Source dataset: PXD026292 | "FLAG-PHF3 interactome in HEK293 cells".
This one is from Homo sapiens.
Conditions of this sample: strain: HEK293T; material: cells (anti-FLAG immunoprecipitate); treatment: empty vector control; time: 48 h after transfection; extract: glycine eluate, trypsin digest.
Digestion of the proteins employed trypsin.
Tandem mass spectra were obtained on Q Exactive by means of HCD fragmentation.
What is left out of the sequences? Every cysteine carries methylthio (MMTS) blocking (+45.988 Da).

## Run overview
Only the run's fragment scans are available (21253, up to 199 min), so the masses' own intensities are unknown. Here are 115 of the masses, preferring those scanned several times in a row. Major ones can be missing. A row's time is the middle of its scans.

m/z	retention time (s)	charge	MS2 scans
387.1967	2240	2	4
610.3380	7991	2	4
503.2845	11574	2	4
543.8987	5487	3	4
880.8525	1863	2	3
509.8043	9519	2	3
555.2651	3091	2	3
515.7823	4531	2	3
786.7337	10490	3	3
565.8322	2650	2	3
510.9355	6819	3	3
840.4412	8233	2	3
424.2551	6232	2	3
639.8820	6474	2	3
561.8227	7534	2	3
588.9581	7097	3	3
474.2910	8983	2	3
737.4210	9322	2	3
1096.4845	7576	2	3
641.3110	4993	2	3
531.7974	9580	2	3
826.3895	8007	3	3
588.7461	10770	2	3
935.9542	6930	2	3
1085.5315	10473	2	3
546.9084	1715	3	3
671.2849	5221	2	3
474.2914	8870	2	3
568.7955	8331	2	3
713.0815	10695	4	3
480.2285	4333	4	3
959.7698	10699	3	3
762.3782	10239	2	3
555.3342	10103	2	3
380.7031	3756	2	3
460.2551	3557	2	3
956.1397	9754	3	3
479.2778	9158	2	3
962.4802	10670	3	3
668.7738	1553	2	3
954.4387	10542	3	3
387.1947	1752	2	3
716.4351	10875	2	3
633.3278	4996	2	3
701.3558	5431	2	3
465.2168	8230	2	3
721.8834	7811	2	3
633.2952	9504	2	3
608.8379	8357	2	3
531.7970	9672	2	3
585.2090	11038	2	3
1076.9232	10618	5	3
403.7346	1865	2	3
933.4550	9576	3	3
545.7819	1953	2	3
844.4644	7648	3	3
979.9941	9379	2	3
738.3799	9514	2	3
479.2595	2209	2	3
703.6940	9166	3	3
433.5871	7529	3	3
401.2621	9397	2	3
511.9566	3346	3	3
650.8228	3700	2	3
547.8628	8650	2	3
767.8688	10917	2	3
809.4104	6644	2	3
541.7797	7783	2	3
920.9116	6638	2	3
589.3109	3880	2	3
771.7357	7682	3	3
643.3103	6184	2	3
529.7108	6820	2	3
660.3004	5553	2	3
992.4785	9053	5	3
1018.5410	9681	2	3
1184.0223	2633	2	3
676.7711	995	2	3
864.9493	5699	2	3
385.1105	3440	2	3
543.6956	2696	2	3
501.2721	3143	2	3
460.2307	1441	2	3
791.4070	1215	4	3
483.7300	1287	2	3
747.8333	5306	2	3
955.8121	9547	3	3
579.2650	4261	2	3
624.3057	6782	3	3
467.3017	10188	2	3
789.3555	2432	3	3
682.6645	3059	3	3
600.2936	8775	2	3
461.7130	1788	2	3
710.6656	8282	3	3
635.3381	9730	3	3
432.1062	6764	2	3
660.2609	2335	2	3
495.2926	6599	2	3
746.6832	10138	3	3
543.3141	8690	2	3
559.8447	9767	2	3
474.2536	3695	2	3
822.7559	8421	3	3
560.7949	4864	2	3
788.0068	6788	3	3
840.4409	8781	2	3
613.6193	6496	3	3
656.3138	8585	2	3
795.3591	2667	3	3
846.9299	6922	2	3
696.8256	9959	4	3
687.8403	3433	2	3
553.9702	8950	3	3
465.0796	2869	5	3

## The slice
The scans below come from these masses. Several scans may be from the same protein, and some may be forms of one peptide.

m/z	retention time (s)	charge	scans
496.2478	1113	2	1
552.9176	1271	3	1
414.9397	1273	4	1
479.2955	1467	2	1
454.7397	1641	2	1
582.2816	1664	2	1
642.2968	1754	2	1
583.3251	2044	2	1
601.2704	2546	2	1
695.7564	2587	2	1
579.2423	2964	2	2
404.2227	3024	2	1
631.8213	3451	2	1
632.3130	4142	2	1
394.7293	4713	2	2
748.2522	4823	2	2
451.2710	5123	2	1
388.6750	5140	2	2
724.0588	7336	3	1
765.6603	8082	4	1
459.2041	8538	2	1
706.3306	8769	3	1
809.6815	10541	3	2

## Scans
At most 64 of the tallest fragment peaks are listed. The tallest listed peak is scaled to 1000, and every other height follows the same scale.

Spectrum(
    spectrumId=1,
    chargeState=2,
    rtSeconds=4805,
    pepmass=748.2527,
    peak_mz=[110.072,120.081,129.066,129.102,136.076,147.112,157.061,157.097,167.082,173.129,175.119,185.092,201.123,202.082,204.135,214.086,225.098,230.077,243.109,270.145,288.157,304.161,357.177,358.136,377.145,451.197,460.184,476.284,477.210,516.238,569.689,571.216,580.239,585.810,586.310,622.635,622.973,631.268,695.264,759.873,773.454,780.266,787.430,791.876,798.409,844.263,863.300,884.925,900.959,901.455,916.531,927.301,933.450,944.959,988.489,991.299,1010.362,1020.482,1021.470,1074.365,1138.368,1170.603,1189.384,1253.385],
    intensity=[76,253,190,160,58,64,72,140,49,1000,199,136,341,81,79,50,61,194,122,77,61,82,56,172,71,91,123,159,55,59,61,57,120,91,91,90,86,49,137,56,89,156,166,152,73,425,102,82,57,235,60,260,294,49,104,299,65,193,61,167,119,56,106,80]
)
Peptide call: GANDFM[+15.9949]CDEM[+15.9949]ER - 0.99
From: T-complex protein 1 subunit alpha (TCP1, P17987)
Fragment matches: 175.119 y1+; 304.161 y2+; 451.197 y3+; 580.239 y4+; 695.264 y5+; 844.263 y6+; 991.299 y7+; 1138.368 y8+; 569.689 y8++; 1253.385 y9+; 129.066 b2+; 243.109 b3+; 358.136 b4+; 516.238 y4-CH4SO+; 631.268 y5-CH4SO+; 780.266 y6-CH4SO+; 927.301 y7-CH4SO+; 1074.365 y8-CH4SO+; 225.098 b3-H2O+; 377.145 internal NDF; 120.081 imm F

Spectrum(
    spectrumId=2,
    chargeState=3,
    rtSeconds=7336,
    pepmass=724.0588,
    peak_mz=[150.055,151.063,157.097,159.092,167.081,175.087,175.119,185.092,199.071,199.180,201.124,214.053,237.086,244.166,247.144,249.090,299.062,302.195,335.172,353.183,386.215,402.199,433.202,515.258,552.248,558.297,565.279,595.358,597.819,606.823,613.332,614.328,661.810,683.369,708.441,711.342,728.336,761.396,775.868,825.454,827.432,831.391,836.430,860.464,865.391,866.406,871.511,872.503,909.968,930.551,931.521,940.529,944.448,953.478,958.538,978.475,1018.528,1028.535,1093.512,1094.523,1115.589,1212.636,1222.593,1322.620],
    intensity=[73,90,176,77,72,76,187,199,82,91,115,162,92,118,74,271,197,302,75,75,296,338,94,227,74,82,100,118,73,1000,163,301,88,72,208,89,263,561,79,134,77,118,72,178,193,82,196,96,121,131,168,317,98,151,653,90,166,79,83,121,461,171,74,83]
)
Peptide call: LREPVLYSPPSAVFVEPNR - 0.99
From: SLIT and NTRK-like protein 5 (SLITRK5, O94991)
Fragment matches: 175.119 y1+; 386.215 y3+; 515.258 y4+; 614.328 y5+; 761.396 y6+; 860.464 y7+; 1018.528 y9+; 1115.589 y10+; 558.297 y10++; 1212.636 y11+; 606.823 y11++; 595.358 b5+; 708.441 b6+; 871.511 b7+; 958.538 b8+; 597.819 y11-H2O++; 940.529 b8-H2O+; 157.097 internal SP-CO; 167.081 internal SP-H2O; 185.092 internal SP; 247.144 internal VF; 353.183 internal PPSA

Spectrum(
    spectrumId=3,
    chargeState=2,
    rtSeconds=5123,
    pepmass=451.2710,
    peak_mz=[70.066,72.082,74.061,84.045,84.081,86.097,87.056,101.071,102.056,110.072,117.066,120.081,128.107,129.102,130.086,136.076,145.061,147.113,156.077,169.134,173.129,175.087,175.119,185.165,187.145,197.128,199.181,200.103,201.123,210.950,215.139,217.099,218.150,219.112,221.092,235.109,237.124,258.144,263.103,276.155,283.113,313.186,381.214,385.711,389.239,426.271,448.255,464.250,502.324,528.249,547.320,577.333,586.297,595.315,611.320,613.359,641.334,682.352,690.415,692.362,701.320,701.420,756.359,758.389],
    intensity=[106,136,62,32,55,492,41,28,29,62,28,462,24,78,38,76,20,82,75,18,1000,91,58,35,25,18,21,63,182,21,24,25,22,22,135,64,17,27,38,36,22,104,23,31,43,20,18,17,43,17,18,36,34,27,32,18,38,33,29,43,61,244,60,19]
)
Peptide call: SIAQLIEK - 0.99
From: Protein CIP2A (CIP2A, Q8TCG1)
Fragment matches: 147.113 y1+; 276.155 y2+; 389.239 y3+; 502.324 y4+; 701.420 y6+; 201.123 b2+; 129.102 y1-H2O+; 130.086 y1-NH3+; 258.144 y2-H2O+; 613.359 y5-NH3+; 173.129 a2+; 200.103 internal AQ; 313.186 internal IAQ; 426.271 internal IAQL; 84.045 imm E-H2O; 84.081 imm K-NH3; 86.097 imm L/I; 101.071 imm Q; 102.056 imm E

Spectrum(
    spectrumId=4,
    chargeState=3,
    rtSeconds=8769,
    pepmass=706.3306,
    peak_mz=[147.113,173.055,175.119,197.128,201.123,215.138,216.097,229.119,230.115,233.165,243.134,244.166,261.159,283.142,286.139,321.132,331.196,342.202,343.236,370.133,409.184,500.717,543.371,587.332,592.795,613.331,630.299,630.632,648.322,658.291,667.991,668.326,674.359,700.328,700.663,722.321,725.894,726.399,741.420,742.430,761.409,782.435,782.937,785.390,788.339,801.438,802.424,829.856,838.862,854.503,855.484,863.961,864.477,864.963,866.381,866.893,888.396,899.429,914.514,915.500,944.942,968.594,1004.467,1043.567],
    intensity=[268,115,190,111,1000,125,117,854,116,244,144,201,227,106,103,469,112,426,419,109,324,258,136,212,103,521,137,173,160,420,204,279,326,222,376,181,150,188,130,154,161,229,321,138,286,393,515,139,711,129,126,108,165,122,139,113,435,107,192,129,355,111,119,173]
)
Peptide call: DLLVTGAYEISDQSGGAGGLR + a calcium ion in place of two protons (+37.947 Da) (site open) - 0.40; another sequence or form - 0.60
From: Transmembrane emp24 domain-containing protein 10 (TMED10, P49755), if the peptide is right
Fragment matches: 175.119 y1+; 587.332 y7+; 674.359 y8+; 802.424 y9+; 1004.467 y11+; 788.339 y16++; 838.862 y17++; 888.396 y18++; 944.942 y19++; 630.299 y19+++; 667.991 y20+++; 229.119 b2+; 342.202 b3+; 785.390 y9-NH3+; 899.429 y10-H2O+; 829.856 y17-H2O++; 201.123 a2+; 700.328 parent-H2O+++; 700.663 parent-NH3+++; 216.097 internal QS; 230.115 internal TGA; 630.632 y19+++ isotope; 668.326 y20+++ isotope

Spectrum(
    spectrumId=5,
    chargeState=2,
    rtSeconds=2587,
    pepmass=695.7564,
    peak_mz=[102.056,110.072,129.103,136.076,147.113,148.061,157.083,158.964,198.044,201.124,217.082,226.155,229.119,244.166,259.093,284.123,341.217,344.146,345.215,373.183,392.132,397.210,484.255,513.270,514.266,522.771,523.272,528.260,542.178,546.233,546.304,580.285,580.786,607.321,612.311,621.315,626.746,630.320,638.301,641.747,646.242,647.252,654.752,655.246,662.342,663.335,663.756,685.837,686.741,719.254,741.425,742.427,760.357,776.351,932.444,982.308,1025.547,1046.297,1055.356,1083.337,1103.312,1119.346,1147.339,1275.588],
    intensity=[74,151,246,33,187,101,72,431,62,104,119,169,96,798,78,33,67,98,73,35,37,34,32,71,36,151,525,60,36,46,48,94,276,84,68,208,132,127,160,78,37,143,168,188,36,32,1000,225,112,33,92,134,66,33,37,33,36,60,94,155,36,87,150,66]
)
Peptide call: RSECNM[+15.9949]CNTPK - 0.99
From: Zinc finger Ran-binding domain-containing protein 2 (ZRANB2, O95218)
Fragment matches: 147.113 y1+; 244.166 y2+; 345.215 y3+; 373.183 b3+; 392.132 b6++; 1046.297 b8+; 1147.339 b9+; 129.103 y1-H2O+; 226.155 y2-H2O+; 1119.346 a9+; 663.756 parent-CH4SO++; 102.056 imm E

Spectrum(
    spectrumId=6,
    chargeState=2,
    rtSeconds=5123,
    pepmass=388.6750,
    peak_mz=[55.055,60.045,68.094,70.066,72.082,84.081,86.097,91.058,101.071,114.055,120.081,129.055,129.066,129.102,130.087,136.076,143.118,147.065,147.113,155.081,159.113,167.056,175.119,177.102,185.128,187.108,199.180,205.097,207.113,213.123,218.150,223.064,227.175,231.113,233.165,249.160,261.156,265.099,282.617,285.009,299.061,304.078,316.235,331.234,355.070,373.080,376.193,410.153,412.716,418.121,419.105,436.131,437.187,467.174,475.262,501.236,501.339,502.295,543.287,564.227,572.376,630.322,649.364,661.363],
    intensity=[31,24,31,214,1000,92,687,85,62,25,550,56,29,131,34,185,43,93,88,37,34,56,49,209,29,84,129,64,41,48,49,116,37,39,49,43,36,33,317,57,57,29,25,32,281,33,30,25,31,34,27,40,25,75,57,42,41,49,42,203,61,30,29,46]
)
Peptide call: [+42.0106]-AVPGCNK - 0.99
From: Protein SREK1IP1 (SREK1IP1, Q8N9Q2)
Fragment matches: 147.113 y1+; 261.156 y2+; 410.153 y3+; 467.174 y4+; 564.227 y5+; 282.617 y5++; 114.055 b1+; 213.123 b2+; 129.102 y1-H2O+; 130.087 y1-NH3+; 185.128 a2+; 304.078 internal PGC; 418.121 internal PGCN; 70.066 imm P; 72.082 imm V; 84.081 imm K-NH3

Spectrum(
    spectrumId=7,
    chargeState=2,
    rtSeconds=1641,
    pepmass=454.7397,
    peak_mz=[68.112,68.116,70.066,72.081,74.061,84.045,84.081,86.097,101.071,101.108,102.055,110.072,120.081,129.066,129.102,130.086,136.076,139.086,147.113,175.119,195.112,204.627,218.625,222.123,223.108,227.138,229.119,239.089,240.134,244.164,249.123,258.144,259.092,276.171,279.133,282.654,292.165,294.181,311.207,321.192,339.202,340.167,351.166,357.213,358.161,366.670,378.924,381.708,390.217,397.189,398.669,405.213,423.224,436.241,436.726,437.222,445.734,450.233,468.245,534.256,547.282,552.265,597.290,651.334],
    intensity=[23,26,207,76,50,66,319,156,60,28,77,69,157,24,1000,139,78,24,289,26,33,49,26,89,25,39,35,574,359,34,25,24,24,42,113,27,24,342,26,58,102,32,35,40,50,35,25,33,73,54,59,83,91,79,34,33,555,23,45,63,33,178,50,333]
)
Peptide call: EKVEEFK - 0.99
From: Structural maintenance of chromosomes protein 4 (SMC4, Q9NTJ3)
Fragment matches: 147.113 y1+; 294.181 y2+; 423.224 y3+; 552.265 y4+; 651.334 y5+; 390.217 y6++; 258.144 b2+; 357.213 b3+; 129.102 y1-H2O+; 130.086 y1-NH3+; 276.171 y2-H2O+; 405.213 y3-H2O+; 534.256 y4-H2O+; 381.708 y6-NH3++; 240.134 b2-H2O+; 339.202 b3-H2O+; 468.245 b4-H2O+; 597.290 b5-H2O+; 102.055 a1+; 445.734 parent-H2O++; 229.119 internal VE; 259.092 internal EE; 358.161 internal VEE; 72.081 imm V; 84.045 imm E-H2O; 84.081 imm K-NH3; 101.108 imm K; 120.081 imm F

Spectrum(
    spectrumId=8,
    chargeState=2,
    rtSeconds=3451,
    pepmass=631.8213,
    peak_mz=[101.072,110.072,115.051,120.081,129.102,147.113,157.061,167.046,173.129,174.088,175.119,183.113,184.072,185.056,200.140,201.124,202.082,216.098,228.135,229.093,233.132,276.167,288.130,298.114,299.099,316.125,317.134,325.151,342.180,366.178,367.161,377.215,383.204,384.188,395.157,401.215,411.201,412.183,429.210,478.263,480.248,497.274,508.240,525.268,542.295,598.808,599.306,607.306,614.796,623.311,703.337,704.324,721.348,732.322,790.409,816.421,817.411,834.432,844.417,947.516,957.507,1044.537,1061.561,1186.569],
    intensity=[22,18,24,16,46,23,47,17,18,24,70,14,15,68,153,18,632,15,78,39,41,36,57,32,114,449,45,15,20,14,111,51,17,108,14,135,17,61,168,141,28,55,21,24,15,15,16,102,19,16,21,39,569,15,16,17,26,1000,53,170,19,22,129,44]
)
Peptide call: SNNIINETTTR - 0.99
From: Structural maintenance of chromosomes protein 4 (SMC4, Q9NTJ3)
Fragment matches: 175.119 y1+; 276.167 y2+; 377.215 y3+; 478.263 y4+; 607.306 y5+; 721.348 y6+; 834.432 y7+; 947.516 y8+; 1061.561 y9+; 202.082 b2+; 316.125 b3+; 429.210 b4+; 542.295 b5+; 703.337 y6-H2O+; 704.324 y6-NH3+; 816.421 y7-H2O+; 817.411 y7-NH3+; 1044.537 y9-NH3+; 184.072 b2-H2O+; 185.056 b2-NH3+; 298.114 b3-H2O+; 299.099 b3-NH3+; 411.201 b4-H2O+; 412.183 b4-NH3+; 525.268 b5-NH3+; 174.088 a2+; 288.130 a3+; 401.215 a4+; 623.311 parent-NH3++; 200.140 internal NI-CO; 228.135 internal NI; 229.093 internal NN; 342.180 internal NNI

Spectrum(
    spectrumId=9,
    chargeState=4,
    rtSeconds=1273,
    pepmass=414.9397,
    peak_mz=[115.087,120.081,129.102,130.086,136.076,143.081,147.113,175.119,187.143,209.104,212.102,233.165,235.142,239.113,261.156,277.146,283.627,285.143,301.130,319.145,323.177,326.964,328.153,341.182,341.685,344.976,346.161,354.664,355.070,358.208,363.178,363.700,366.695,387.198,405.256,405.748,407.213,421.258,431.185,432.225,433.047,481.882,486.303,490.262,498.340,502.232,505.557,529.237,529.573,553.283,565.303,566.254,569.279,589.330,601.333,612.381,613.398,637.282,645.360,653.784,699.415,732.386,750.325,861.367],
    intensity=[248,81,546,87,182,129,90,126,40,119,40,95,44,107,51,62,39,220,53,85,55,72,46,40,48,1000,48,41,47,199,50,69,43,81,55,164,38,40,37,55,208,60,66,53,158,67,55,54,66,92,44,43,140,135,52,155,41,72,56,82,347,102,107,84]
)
Peptide call: AAAHHYGAQCDKPNK - 0.99
From: NADH dehydrogenase [ubiquinone] 1 alpha subcomplex subunit 8 (NDUFA8, P51970)
Fragment matches: 147.113 y1+; 261.156 y2+; 358.208 y3+; 486.303 y4+; 601.333 y5+; 750.325 y6+; 653.784 y11++; 481.882 y12+++; 505.557 y13+++; 529.237 y14+++; 143.081 b2+; 354.664 b7++; 129.102 y1-H2O+; 130.086 y1-NH3+; 341.182 y3-NH3+; 235.142 y4-NH3++; 861.367 y7-NH3+; 431.185 y7-NH3++; 115.087 a2+; 346.161 internal AHH; 136.076 imm Y; 529.573 y14+++ isotope

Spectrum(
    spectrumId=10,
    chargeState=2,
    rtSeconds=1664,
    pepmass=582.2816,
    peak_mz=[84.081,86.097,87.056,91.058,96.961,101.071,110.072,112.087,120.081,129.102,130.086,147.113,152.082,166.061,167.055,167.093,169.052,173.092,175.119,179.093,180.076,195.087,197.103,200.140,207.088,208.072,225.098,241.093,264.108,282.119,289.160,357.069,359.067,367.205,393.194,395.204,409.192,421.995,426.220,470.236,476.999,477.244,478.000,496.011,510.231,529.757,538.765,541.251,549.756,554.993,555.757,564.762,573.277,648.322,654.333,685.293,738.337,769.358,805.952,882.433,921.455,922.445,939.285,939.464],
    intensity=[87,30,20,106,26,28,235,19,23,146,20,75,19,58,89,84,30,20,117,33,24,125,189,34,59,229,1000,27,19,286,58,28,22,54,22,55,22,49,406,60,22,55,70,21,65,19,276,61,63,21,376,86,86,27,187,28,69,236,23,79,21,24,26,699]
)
Peptide call: SHGIDLDHNR - 0.99
From: Structural maintenance of chromosomes protein 4 (SMC4, Q9NTJ3)
Fragment matches: 175.119 y1+; 289.160 y2+; 426.220 y3+; 541.251 y4+; 654.333 y5+; 769.358 y6+; 939.464 y8+; 470.236 y8++; 538.765 y9++; 225.098 b2+; 282.119 b3+; 395.204 b4+; 510.231 b5+; 738.337 b7+; 409.192 y3-NH3+; 921.455 y8-H2O+; 922.445 y8-NH3+; 529.757 y9-H2O++; 207.088 b2-H2O+; 264.108 b3-H2O+; 197.103 a2+; 573.277 parent-H2O++; 167.093 internal HG-CO; 195.087 internal HG; 86.097 imm L/I; 87.056 imm N; 110.072 imm H; 112.087 imm R-NH3

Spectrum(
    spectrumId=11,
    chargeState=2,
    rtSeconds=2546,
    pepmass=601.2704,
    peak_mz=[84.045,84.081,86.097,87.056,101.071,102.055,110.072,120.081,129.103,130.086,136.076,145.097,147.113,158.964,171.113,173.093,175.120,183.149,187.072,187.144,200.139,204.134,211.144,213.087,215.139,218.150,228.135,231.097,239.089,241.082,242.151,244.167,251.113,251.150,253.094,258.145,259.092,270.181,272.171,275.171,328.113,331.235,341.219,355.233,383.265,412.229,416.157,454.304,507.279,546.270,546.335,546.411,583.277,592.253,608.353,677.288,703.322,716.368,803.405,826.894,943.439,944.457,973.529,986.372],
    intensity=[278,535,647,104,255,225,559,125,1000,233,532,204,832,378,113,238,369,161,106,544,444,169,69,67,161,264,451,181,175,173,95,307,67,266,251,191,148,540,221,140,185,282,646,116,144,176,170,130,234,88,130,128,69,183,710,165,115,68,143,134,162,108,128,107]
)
Peptide call: EESCVPVHQK - 0.99
From: A-kinase anchor protein 1, mitochondrial (AKAP1, Q92667)
Fragment matches: 147.113 y1+; 275.171 y2+; 412.229 y3+; 608.353 y5+; 259.092 b2+; 129.103 y1-H2O+; 130.086 y1-NH3+; 258.145 y2-NH3+; 241.082 b2-H2O+; 328.113 b3-H2O+; 102.055 a1+; 231.097 a2+; 84.045 imm E-H2O; 84.081 imm K-NH3; 101.071 imm Q; 110.072 imm H

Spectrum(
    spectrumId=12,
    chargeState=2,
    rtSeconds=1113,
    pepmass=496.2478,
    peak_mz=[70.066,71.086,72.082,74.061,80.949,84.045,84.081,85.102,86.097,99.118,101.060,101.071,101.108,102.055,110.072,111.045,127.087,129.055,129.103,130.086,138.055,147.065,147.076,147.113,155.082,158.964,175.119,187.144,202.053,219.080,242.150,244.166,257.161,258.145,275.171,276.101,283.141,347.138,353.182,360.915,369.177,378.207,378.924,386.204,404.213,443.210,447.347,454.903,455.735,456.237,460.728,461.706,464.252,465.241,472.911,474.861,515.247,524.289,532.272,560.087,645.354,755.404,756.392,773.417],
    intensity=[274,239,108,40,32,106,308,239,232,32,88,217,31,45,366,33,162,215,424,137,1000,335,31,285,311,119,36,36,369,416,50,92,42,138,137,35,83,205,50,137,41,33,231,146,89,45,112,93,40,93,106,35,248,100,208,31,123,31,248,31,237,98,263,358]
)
Peptide call: AM[+15.9949]QIQEQK - 0.99
From: Structural maintenance of chromosomes protein 4 (SMC4, Q9NTJ3)
Fragment matches: 147.113 y1+; 275.171 y2+; 404.213 y3+; 532.272 y4+; 645.354 y5+; 773.417 y6+; 460.728 y7++; 219.080 b2+; 347.138 b3+; 129.103 y1-H2O+; 130.086 y1-NH3+; 257.161 y2-H2O+; 258.145 y2-NH3+; 386.204 y3-H2O+; 515.247 y4-NH3+; 755.404 y6-H2O+; 756.392 y6-NH3+; 378.207 y6-H2O++; 155.082 b2-CH4SO+; 283.141 b3-CH4SO+; 84.045 imm E-H2O; 84.081 imm K-NH3; 86.097 imm L/I; 101.071 imm Q; 101.108 imm K; 102.055 imm E

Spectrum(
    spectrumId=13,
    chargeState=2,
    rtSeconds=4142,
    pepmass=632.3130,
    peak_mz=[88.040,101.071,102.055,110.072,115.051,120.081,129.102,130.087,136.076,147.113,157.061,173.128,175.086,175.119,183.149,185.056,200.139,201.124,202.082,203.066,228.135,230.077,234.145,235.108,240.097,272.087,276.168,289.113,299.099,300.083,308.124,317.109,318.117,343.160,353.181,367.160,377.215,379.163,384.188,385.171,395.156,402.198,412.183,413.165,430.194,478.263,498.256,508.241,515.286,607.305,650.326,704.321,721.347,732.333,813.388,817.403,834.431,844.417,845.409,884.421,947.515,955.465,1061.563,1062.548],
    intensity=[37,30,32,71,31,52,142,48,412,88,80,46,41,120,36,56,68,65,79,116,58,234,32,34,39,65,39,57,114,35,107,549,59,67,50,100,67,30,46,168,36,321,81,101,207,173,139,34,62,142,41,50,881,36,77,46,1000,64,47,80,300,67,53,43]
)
Compared with scan 8, the neutral mass is about 0.98 Da heavier. The peaks in common include scan 8's y2+, y3+, y4+, y5+, y6+, y7+, y8+ and y9+. Moved by the same mass: that scan's b2+ to 203.066, b3+ to 317.109, b4+ to 430.194.
Peptide call: SN[+0.9840]NIINETTTR - 0.80; SNN[+0.9840]IINETTTR - 0.20
From: Structural maintenance of chromosomes protein 4 (SMC4, Q9NTJ3)
Fragment matches, assuming the first: 175.119 y1+; 276.168 y2+; 377.215 y3+; 478.263 y4+; 607.305 y5+; 721.347 y6+; 834.431 y7+; 947.515 y8+; 1061.563 y9+; 203.066 b2+; 317.109 b3+; 430.194 b4+; 704.321 y6-NH3+; 817.403 y7-NH3+; 185.056 b2-H2O+; 299.099 b3-H2O+; 300.083 b3-NH3+; 412.183 b4-H2O+; 413.165 b4-NH3+; 289.113 a3+; 402.198 a4+; 200.139 internal NI-CO; 202.082 internal N[+0.9840]N-CO; 228.135 internal NI; 230.077 internal N[+0.9840]N; 343.160 internal N[+0.9840]NI; 102.055 imm E

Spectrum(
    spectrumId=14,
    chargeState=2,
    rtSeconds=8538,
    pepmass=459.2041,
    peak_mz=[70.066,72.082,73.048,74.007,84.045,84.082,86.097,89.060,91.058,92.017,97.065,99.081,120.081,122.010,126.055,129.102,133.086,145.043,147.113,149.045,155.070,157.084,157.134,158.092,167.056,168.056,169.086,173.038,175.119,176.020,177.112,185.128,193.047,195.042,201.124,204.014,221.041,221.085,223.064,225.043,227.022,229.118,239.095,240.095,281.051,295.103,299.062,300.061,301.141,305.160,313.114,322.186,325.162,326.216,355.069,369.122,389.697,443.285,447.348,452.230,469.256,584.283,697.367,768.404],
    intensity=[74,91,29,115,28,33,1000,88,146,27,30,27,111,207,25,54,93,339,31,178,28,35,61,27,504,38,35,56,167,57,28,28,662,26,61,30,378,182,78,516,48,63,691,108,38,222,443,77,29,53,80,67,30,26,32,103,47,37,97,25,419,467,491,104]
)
Peptide call: CALDFFR - 0.99
From: NADH dehydrogenase [ubiquinone] 1 alpha subcomplex subunit 8 (NDUFA8, P51970)
Fragment matches: 175.119 y1+; 322.186 y2+; 469.256 y3+; 584.283 y4+; 697.367 y5+; 768.404 y6+; 221.041 b2+; 158.092 y1-NH3+; 305.160 y2-NH3+; 452.230 y3-NH3+; 122.010 a1+; 193.047 a2+; 157.134 internal AL-CO; 185.128 internal AL; 201.124 internal LD-CO; 229.118 internal LD; 86.097 imm L/I; 120.081 imm F

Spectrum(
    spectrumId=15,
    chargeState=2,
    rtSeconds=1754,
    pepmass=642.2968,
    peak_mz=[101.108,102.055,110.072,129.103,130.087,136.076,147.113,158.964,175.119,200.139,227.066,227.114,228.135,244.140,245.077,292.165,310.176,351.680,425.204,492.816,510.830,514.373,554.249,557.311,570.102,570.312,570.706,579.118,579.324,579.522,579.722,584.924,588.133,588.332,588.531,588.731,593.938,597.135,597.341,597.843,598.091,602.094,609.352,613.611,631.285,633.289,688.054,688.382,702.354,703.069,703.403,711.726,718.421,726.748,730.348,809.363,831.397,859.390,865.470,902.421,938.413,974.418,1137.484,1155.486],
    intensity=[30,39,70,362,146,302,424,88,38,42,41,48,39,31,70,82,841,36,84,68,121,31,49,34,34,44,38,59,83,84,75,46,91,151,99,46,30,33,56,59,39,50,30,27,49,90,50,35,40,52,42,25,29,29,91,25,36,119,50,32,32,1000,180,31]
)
Peptide call: SREGNSVEDYK - 0.99
From: SLIT and NTRK-like protein 5 (SLITRK5, O94991)
Fragment matches: 147.113 y1+; 310.176 y2+; 425.204 y3+; 554.249 y4+; 244.140 b2+; 631.285 b6+; 730.348 b7+; 859.390 b8+; 974.418 b9+; 1137.484 b10+; 129.103 y1-H2O+; 130.087 y1-NH3+; 292.165 y2-H2O+; 227.114 b2-NH3+; 702.354 a7+; 831.397 a8+; 633.289 parent-H2O++; 227.066 internal ED-H2O; 245.077 internal ED; 101.108 imm K; 102.055 imm E; 136.076 imm Y

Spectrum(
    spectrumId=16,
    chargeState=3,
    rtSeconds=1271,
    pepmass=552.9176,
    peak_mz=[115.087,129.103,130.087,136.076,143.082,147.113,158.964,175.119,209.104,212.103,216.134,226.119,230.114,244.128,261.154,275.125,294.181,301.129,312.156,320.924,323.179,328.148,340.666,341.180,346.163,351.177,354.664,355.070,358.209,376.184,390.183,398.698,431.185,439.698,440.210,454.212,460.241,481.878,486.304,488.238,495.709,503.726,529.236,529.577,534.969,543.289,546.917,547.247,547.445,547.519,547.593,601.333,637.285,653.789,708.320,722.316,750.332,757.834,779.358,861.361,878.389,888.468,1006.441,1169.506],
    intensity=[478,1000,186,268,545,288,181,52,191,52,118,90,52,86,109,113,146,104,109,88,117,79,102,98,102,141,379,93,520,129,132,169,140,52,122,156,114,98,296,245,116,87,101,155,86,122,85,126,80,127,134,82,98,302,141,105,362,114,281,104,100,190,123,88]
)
The same neutral mass as scan 9, at another charge and at about the same time. Shared peaks include that scan's y2+, y3+, y4+, y5+, y6+, y11++, y12+++ and y14+++.
Peptide call: AAAHHYGAQCDKPNK - 0.99
From: NADH dehydrogenase [ubiquinone] 1 alpha subcomplex subunit 8 (NDUFA8, P51970)
Fragment matches: 147.113 y1+; 261.154 y2+; 358.209 y3+; 486.304 y4+; 601.333 y5+; 750.332 y6+; 878.389 y7+; 439.698 y7++; 1006.441 y9+; 503.726 y9++; 1169.506 y10+; 653.789 y11++; 722.316 y12++; 481.878 y12+++; 757.834 y13++; 529.236 y14+++; 143.082 b2+; 351.177 b4+; 488.238 b5+; 708.320 b7+; 354.664 b7++; 779.358 b8+; 390.183 b8++; 454.212 b9++; 129.103 y1-H2O+; 130.087 y1-NH3+; 244.128 y2-NH3+; 341.180 y3-NH3+; 861.361 y7-NH3+; 431.185 y7-NH3++; 115.087 a2+; 460.241 a5+; 546.917 parent-H2O+++; 547.247 parent-NH3+++; 209.104 internal AH; 212.103 internal PN; 275.125 internal HH; 301.129 internal HY; 346.163 internal AHH; 136.076 imm Y

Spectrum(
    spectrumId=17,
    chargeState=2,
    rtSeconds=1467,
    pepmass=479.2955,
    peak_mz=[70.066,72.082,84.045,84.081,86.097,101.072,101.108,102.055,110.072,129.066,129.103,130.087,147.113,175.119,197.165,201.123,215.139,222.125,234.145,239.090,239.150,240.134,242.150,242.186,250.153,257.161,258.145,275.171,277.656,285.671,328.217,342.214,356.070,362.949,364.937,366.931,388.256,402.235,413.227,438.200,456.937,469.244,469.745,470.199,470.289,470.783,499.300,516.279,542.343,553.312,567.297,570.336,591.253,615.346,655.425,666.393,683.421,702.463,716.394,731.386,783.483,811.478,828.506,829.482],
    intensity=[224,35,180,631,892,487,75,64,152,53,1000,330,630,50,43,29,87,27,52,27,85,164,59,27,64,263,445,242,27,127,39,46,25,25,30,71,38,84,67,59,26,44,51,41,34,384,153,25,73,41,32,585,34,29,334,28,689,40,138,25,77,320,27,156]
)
Peptide call: RLTQAIQK - 0.98
From: Small ribosomal subunit protein mS40 (MRPS18B, Q9Y676)
Fragment matches: 147.113 y1+; 275.171 y2+; 388.256 y3+; 499.300 b4+; 250.153 b4++; 570.336 b5+; 285.671 b5++; 683.421 b6+; 342.214 b6++; 811.478 b7+; 129.103 y1-H2O+; 130.087 y1-NH3+; 257.161 y2-H2O+; 258.145 y2-NH3+; 553.312 b5-NH3+; 666.393 b6-NH3+; 542.343 a5+; 655.425 a6+; 783.483 a7+; 470.289 parent-H2O++; 470.783 parent-NH3++; 215.139 internal LT; 242.150 internal IQ; 84.045 imm Q-NH3; 84.081 imm K-NH3; 86.097 imm L/I; 101.072 imm Q; 101.108 imm K

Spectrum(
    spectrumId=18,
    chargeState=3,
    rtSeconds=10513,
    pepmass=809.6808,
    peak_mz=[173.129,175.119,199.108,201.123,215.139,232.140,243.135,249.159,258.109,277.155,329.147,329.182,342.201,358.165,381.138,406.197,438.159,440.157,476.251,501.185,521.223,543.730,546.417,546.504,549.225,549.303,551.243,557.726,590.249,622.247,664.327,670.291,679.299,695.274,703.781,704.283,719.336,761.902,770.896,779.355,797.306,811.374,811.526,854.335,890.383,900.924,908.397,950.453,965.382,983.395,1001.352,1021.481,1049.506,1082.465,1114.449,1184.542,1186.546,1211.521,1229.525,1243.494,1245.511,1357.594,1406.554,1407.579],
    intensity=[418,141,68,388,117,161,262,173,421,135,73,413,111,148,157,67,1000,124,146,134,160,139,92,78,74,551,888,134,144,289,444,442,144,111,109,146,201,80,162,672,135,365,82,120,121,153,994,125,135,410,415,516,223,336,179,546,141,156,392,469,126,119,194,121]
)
Peptide call: GQTEHDEGM[+15.9949]LEYLEDIIGCGR - 0.99
From: Structural maintenance of chromosomes protein 4 (SMC4, Q9NTJ3)
Fragment matches: 175.119 y1+; 232.140 y2+; 381.138 y3+; 438.159 y4+; 551.243 y5+; 664.327 y6+; 779.355 y7+; 908.397 y8+; 1021.481 y9+; 1184.542 y10+; 797.306 b7+; 854.335 b8+; 501.185 b9++; 1114.449 b10+; 557.726 b10++; 1243.494 b11+; 622.247 b11++; 1406.554 b12+; 703.781 b12++; 890.383 y8-H2O+; 215.139 internal LE-CO; 243.135 internal LE; 249.159 internal YL-CO; 277.155 internal YL; 342.201 internal DII; 406.197 internal LEY; 521.223 internal YLED; 704.283 b12++ isotope

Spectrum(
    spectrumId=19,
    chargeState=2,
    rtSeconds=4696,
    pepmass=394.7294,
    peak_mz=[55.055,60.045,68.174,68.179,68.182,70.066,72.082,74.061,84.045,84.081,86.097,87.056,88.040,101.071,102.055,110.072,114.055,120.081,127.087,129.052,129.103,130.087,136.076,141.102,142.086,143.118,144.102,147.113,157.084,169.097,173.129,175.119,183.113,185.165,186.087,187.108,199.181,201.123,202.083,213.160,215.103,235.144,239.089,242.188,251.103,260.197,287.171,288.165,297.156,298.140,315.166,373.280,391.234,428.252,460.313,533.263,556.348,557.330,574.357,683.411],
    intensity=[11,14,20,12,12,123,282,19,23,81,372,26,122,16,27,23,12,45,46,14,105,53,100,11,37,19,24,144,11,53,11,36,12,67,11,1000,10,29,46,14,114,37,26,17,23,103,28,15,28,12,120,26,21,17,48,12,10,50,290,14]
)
Peptide call: DVNSLLK - 0.99
From: NADH dehydrogenase [ubiquinone] 1 alpha subcomplex assembly factor 4 (NDUFAF4, Q9P032)
Fragment matches: 147.113 y1+; 260.197 y2+; 373.280 y3+; 460.313 y4+; 574.357 y5+; 215.103 b2+; 129.103 y1-H2O+; 130.087 y1-NH3+; 242.188 y2-H2O+; 556.348 y5-H2O+; 557.330 y5-NH3+; 88.040 a1+; 187.108 a2+; 173.129 internal SL-CO; 183.113 internal SL-H2O; 201.123 internal SL; 202.083 internal NS; 297.156 internal NSL-H2O; 315.166 internal NSL; 428.252 internal NSLL; 60.045 imm S; 72.082 imm V; 84.081 imm K-NH3; 86.097 imm L/I; 87.056 imm N

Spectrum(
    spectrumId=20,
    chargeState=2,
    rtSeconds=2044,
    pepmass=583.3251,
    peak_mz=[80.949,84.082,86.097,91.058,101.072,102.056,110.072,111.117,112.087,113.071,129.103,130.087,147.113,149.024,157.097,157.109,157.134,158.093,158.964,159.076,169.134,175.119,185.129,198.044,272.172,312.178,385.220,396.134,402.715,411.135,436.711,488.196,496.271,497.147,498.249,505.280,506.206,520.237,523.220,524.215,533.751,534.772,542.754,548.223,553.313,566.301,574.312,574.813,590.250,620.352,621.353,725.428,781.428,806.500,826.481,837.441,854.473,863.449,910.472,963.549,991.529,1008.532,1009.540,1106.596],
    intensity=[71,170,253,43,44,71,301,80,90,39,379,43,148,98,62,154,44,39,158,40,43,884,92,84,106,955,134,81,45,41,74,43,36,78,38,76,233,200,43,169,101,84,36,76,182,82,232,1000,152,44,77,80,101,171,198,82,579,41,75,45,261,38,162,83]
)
Peptide call: RVEILNEHR - 0.99
From: Structural maintenance of chromosomes protein 4 (SMC4, Q9NTJ3)
Fragment matches: 175.119 y1+; 312.178 y2+; 781.428 y6+; 910.472 y7+; 1009.540 y8+; 505.280 y8++; 385.220 b3+; 725.428 b6+; 854.473 b7+; 991.529 b8+; 496.271 b8++; 157.109 y1-H2O+; 158.093 y1-NH3+; 837.441 b7-NH3+; 826.481 a7+; 574.312 parent-H2O++; 574.813 parent-NH3++; 86.097 imm L/I; 102.056 imm E; 110.072 imm H; 112.087 imm R-NH3

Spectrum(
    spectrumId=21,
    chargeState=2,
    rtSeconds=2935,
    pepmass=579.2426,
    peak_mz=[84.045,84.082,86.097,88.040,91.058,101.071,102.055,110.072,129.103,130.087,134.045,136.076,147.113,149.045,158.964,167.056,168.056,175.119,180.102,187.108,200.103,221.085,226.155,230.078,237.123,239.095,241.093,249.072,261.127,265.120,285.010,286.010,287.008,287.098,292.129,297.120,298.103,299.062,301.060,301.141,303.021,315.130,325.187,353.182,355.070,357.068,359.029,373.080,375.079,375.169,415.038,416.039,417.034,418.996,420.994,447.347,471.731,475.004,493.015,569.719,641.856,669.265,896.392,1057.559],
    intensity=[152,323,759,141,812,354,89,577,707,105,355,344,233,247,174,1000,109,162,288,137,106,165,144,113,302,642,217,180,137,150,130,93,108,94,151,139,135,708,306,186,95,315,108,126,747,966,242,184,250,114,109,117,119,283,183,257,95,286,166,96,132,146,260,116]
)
Peptide call: KLADM[+15.9949]YGGGDD - 0.60; another sequence or form - 0.40
From: Cadherin-2 (CDH2, P19022), if the peptide is right
Fragment matches: 134.045 y1+; 249.072 y2+; 84.082 imm K-NH3; 86.097 imm L/I; 88.040 imm D; 136.076 imm Y

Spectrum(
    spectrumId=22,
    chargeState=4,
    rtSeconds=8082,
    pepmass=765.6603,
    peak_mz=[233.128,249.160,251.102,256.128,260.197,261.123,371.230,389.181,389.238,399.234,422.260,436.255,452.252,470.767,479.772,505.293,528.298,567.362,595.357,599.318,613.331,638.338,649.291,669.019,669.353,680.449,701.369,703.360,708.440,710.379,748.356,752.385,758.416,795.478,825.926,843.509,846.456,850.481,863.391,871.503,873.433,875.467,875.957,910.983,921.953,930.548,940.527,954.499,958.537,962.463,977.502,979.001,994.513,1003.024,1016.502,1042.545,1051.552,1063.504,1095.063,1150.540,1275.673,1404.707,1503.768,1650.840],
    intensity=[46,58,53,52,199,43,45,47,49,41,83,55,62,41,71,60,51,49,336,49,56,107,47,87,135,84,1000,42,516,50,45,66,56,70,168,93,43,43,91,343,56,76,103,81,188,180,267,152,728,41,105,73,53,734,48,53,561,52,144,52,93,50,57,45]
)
Relative to scan 2, the neutral mass is about 889.46 Da heavier. The peaks in common include that scan's b5+, b6+, b7+ and b8+. Shifted by that mass, divided by the ion's charge: that scan's y3+ to 1275.673 (y10+ here), y4+ to 1404.707 (y11+ here), y5+ to 1503.768 (y12+ here), y6+ to 1650.840 (y13+ here), y10++ to 1003.024 (y17++ here).
Peptide call: LREPVLYSPPSAVFVEPNRNEYLELK - 0.99
From: SLIT and NTRK-like protein 5 (SLITRK5, O94991)
Fragment matches: 260.197 y2+; 389.238 y3+; 1275.673 y10+; 638.338 y10++; 1404.707 y11+; 1503.768 y12+; 752.385 y12++; 1650.840 y13+; 825.926 y13++; 875.467 y14++; 910.983 y15++; 954.499 y16++; 1003.024 y17++; 669.019 y17+++; 1051.552 y18++; 701.369 y18+++; 1095.063 y19++; 399.234 b3+; 595.357 b5+; 708.440 b6+; 871.503 b7+; 436.255 b7++; 958.537 b8+; 479.772 b8++; 528.298 b9++; 371.230 y3-H2O+; 994.513 y17-NH3++; 1042.545 y18-H2O++; 940.527 b8-H2O+; 470.767 b8-H2O++; 567.362 a5+; 680.449 a6+; 843.509 a7+; 251.102 internal YS; 256.128 internal PSA; 452.252 internal PPSAV; 599.318 internal PPSAVF; 669.353 y17+++ isotope

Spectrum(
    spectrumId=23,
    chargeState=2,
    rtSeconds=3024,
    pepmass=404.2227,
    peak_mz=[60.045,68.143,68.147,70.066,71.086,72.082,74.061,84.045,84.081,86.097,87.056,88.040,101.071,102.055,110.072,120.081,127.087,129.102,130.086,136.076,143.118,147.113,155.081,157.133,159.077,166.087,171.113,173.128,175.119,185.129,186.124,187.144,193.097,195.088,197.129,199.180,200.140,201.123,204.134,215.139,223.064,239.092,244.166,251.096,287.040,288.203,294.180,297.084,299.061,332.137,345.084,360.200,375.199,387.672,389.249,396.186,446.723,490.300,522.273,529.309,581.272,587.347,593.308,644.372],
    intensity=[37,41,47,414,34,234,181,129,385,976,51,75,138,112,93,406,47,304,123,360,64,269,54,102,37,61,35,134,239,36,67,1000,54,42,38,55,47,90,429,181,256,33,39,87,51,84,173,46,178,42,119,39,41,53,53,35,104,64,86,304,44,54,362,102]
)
Peptide call: TLASM[+15.9949]LR - 0.50; another sequence or form - 0.50
From: Protein CIP2A (CIP2A, Q8TCG1), if the peptide is right
Fragment matches: 175.119 y1+; 288.203 y2+; 522.273 y4+; 593.308 y5+; 215.139 b2+; 529.309 y5-CH4SO+; 197.129 b2-H2O+; 74.061 a1+; 187.144 a2+; 60.045 imm S; 86.097 imm L/I

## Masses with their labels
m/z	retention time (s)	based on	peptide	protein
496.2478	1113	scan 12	AM[+15.9949]QIQEQK	SMC4
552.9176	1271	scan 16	AAAHHYGAQCDKPNK	NDUFA8
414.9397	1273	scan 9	AAAHHYGAQCDKPNK	NDUFA8
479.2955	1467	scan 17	RLTQAIQK	MRPS18B
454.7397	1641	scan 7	EKVEEFK	SMC4
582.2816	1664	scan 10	SHGIDLDHNR	SMC4
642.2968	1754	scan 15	SREGNSVEDYK	SLITRK5
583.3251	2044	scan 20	RVEILNEHR	SMC4
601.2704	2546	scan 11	EESCVPVHQK	AKAP1
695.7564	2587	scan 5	RSECNM[+15.9949]CNTPK	ZRANB2
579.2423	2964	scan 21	KLADM[+15.9949]YGGGDD (uncertain)	CDH2, if the peptide is right
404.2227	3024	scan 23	TLASM[+15.9949]LR (uncertain)	CIP2A, if the peptide is right
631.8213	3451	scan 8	SNNIINETTTR	SMC4
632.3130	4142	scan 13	SN[+0.9840]NIINETTTR (site uncertain)	SMC4
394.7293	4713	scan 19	DVNSLLK	NDUFAF4
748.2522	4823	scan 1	GANDFM[+15.9949]CDEM[+15.9949]ER	TCP1
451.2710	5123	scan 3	SIAQLIEK	CIP2A
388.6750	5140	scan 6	[+42.0106]-AVPGCNK	SREK1IP1
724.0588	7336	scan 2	LREPVLYSPPSAVFVEPNR	SLITRK5
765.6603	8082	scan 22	LREPVLYSPPSAVFVEPNRNEYLELK	SLITRK5
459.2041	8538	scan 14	CALDFFR	NDUFA8
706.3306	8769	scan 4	DLLVTGAYEISDQSGGAGGLR with a calcium ion in place of two protons (+37.947 Da) (unlocalised) (only a guess)	TMED10, if the peptide is right
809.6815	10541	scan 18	GQTEHDEGM[+15.9949]LEYLEDIIGCGR	SMC4

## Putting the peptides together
- Scans 2, 15 and 22: 3 peptides of SLIT and NTRK-like protein 5 (SLITRK5, O94991). These scans cover residues 767-777 and 911-936 of its 958 residues.
- Scans 7, 8, 10, 12, 13, 18 and 20: 6 peptides of Structural maintenance of chromosomes protein 4 (SMC4, Q9NTJ3). These scans cover residues 215-224, 242-262, 273-281, 423-429, 435-445 and 790-797 of its 1288 residues.
- Scans 9, 14 and 16: 2 peptides of NADH dehydrogenase [ubiquinone] 1 alpha subcomplex subunit 8 (NDUFA8, P51970). These scans cover residues 27-41 and 66-72 of its 172 residues.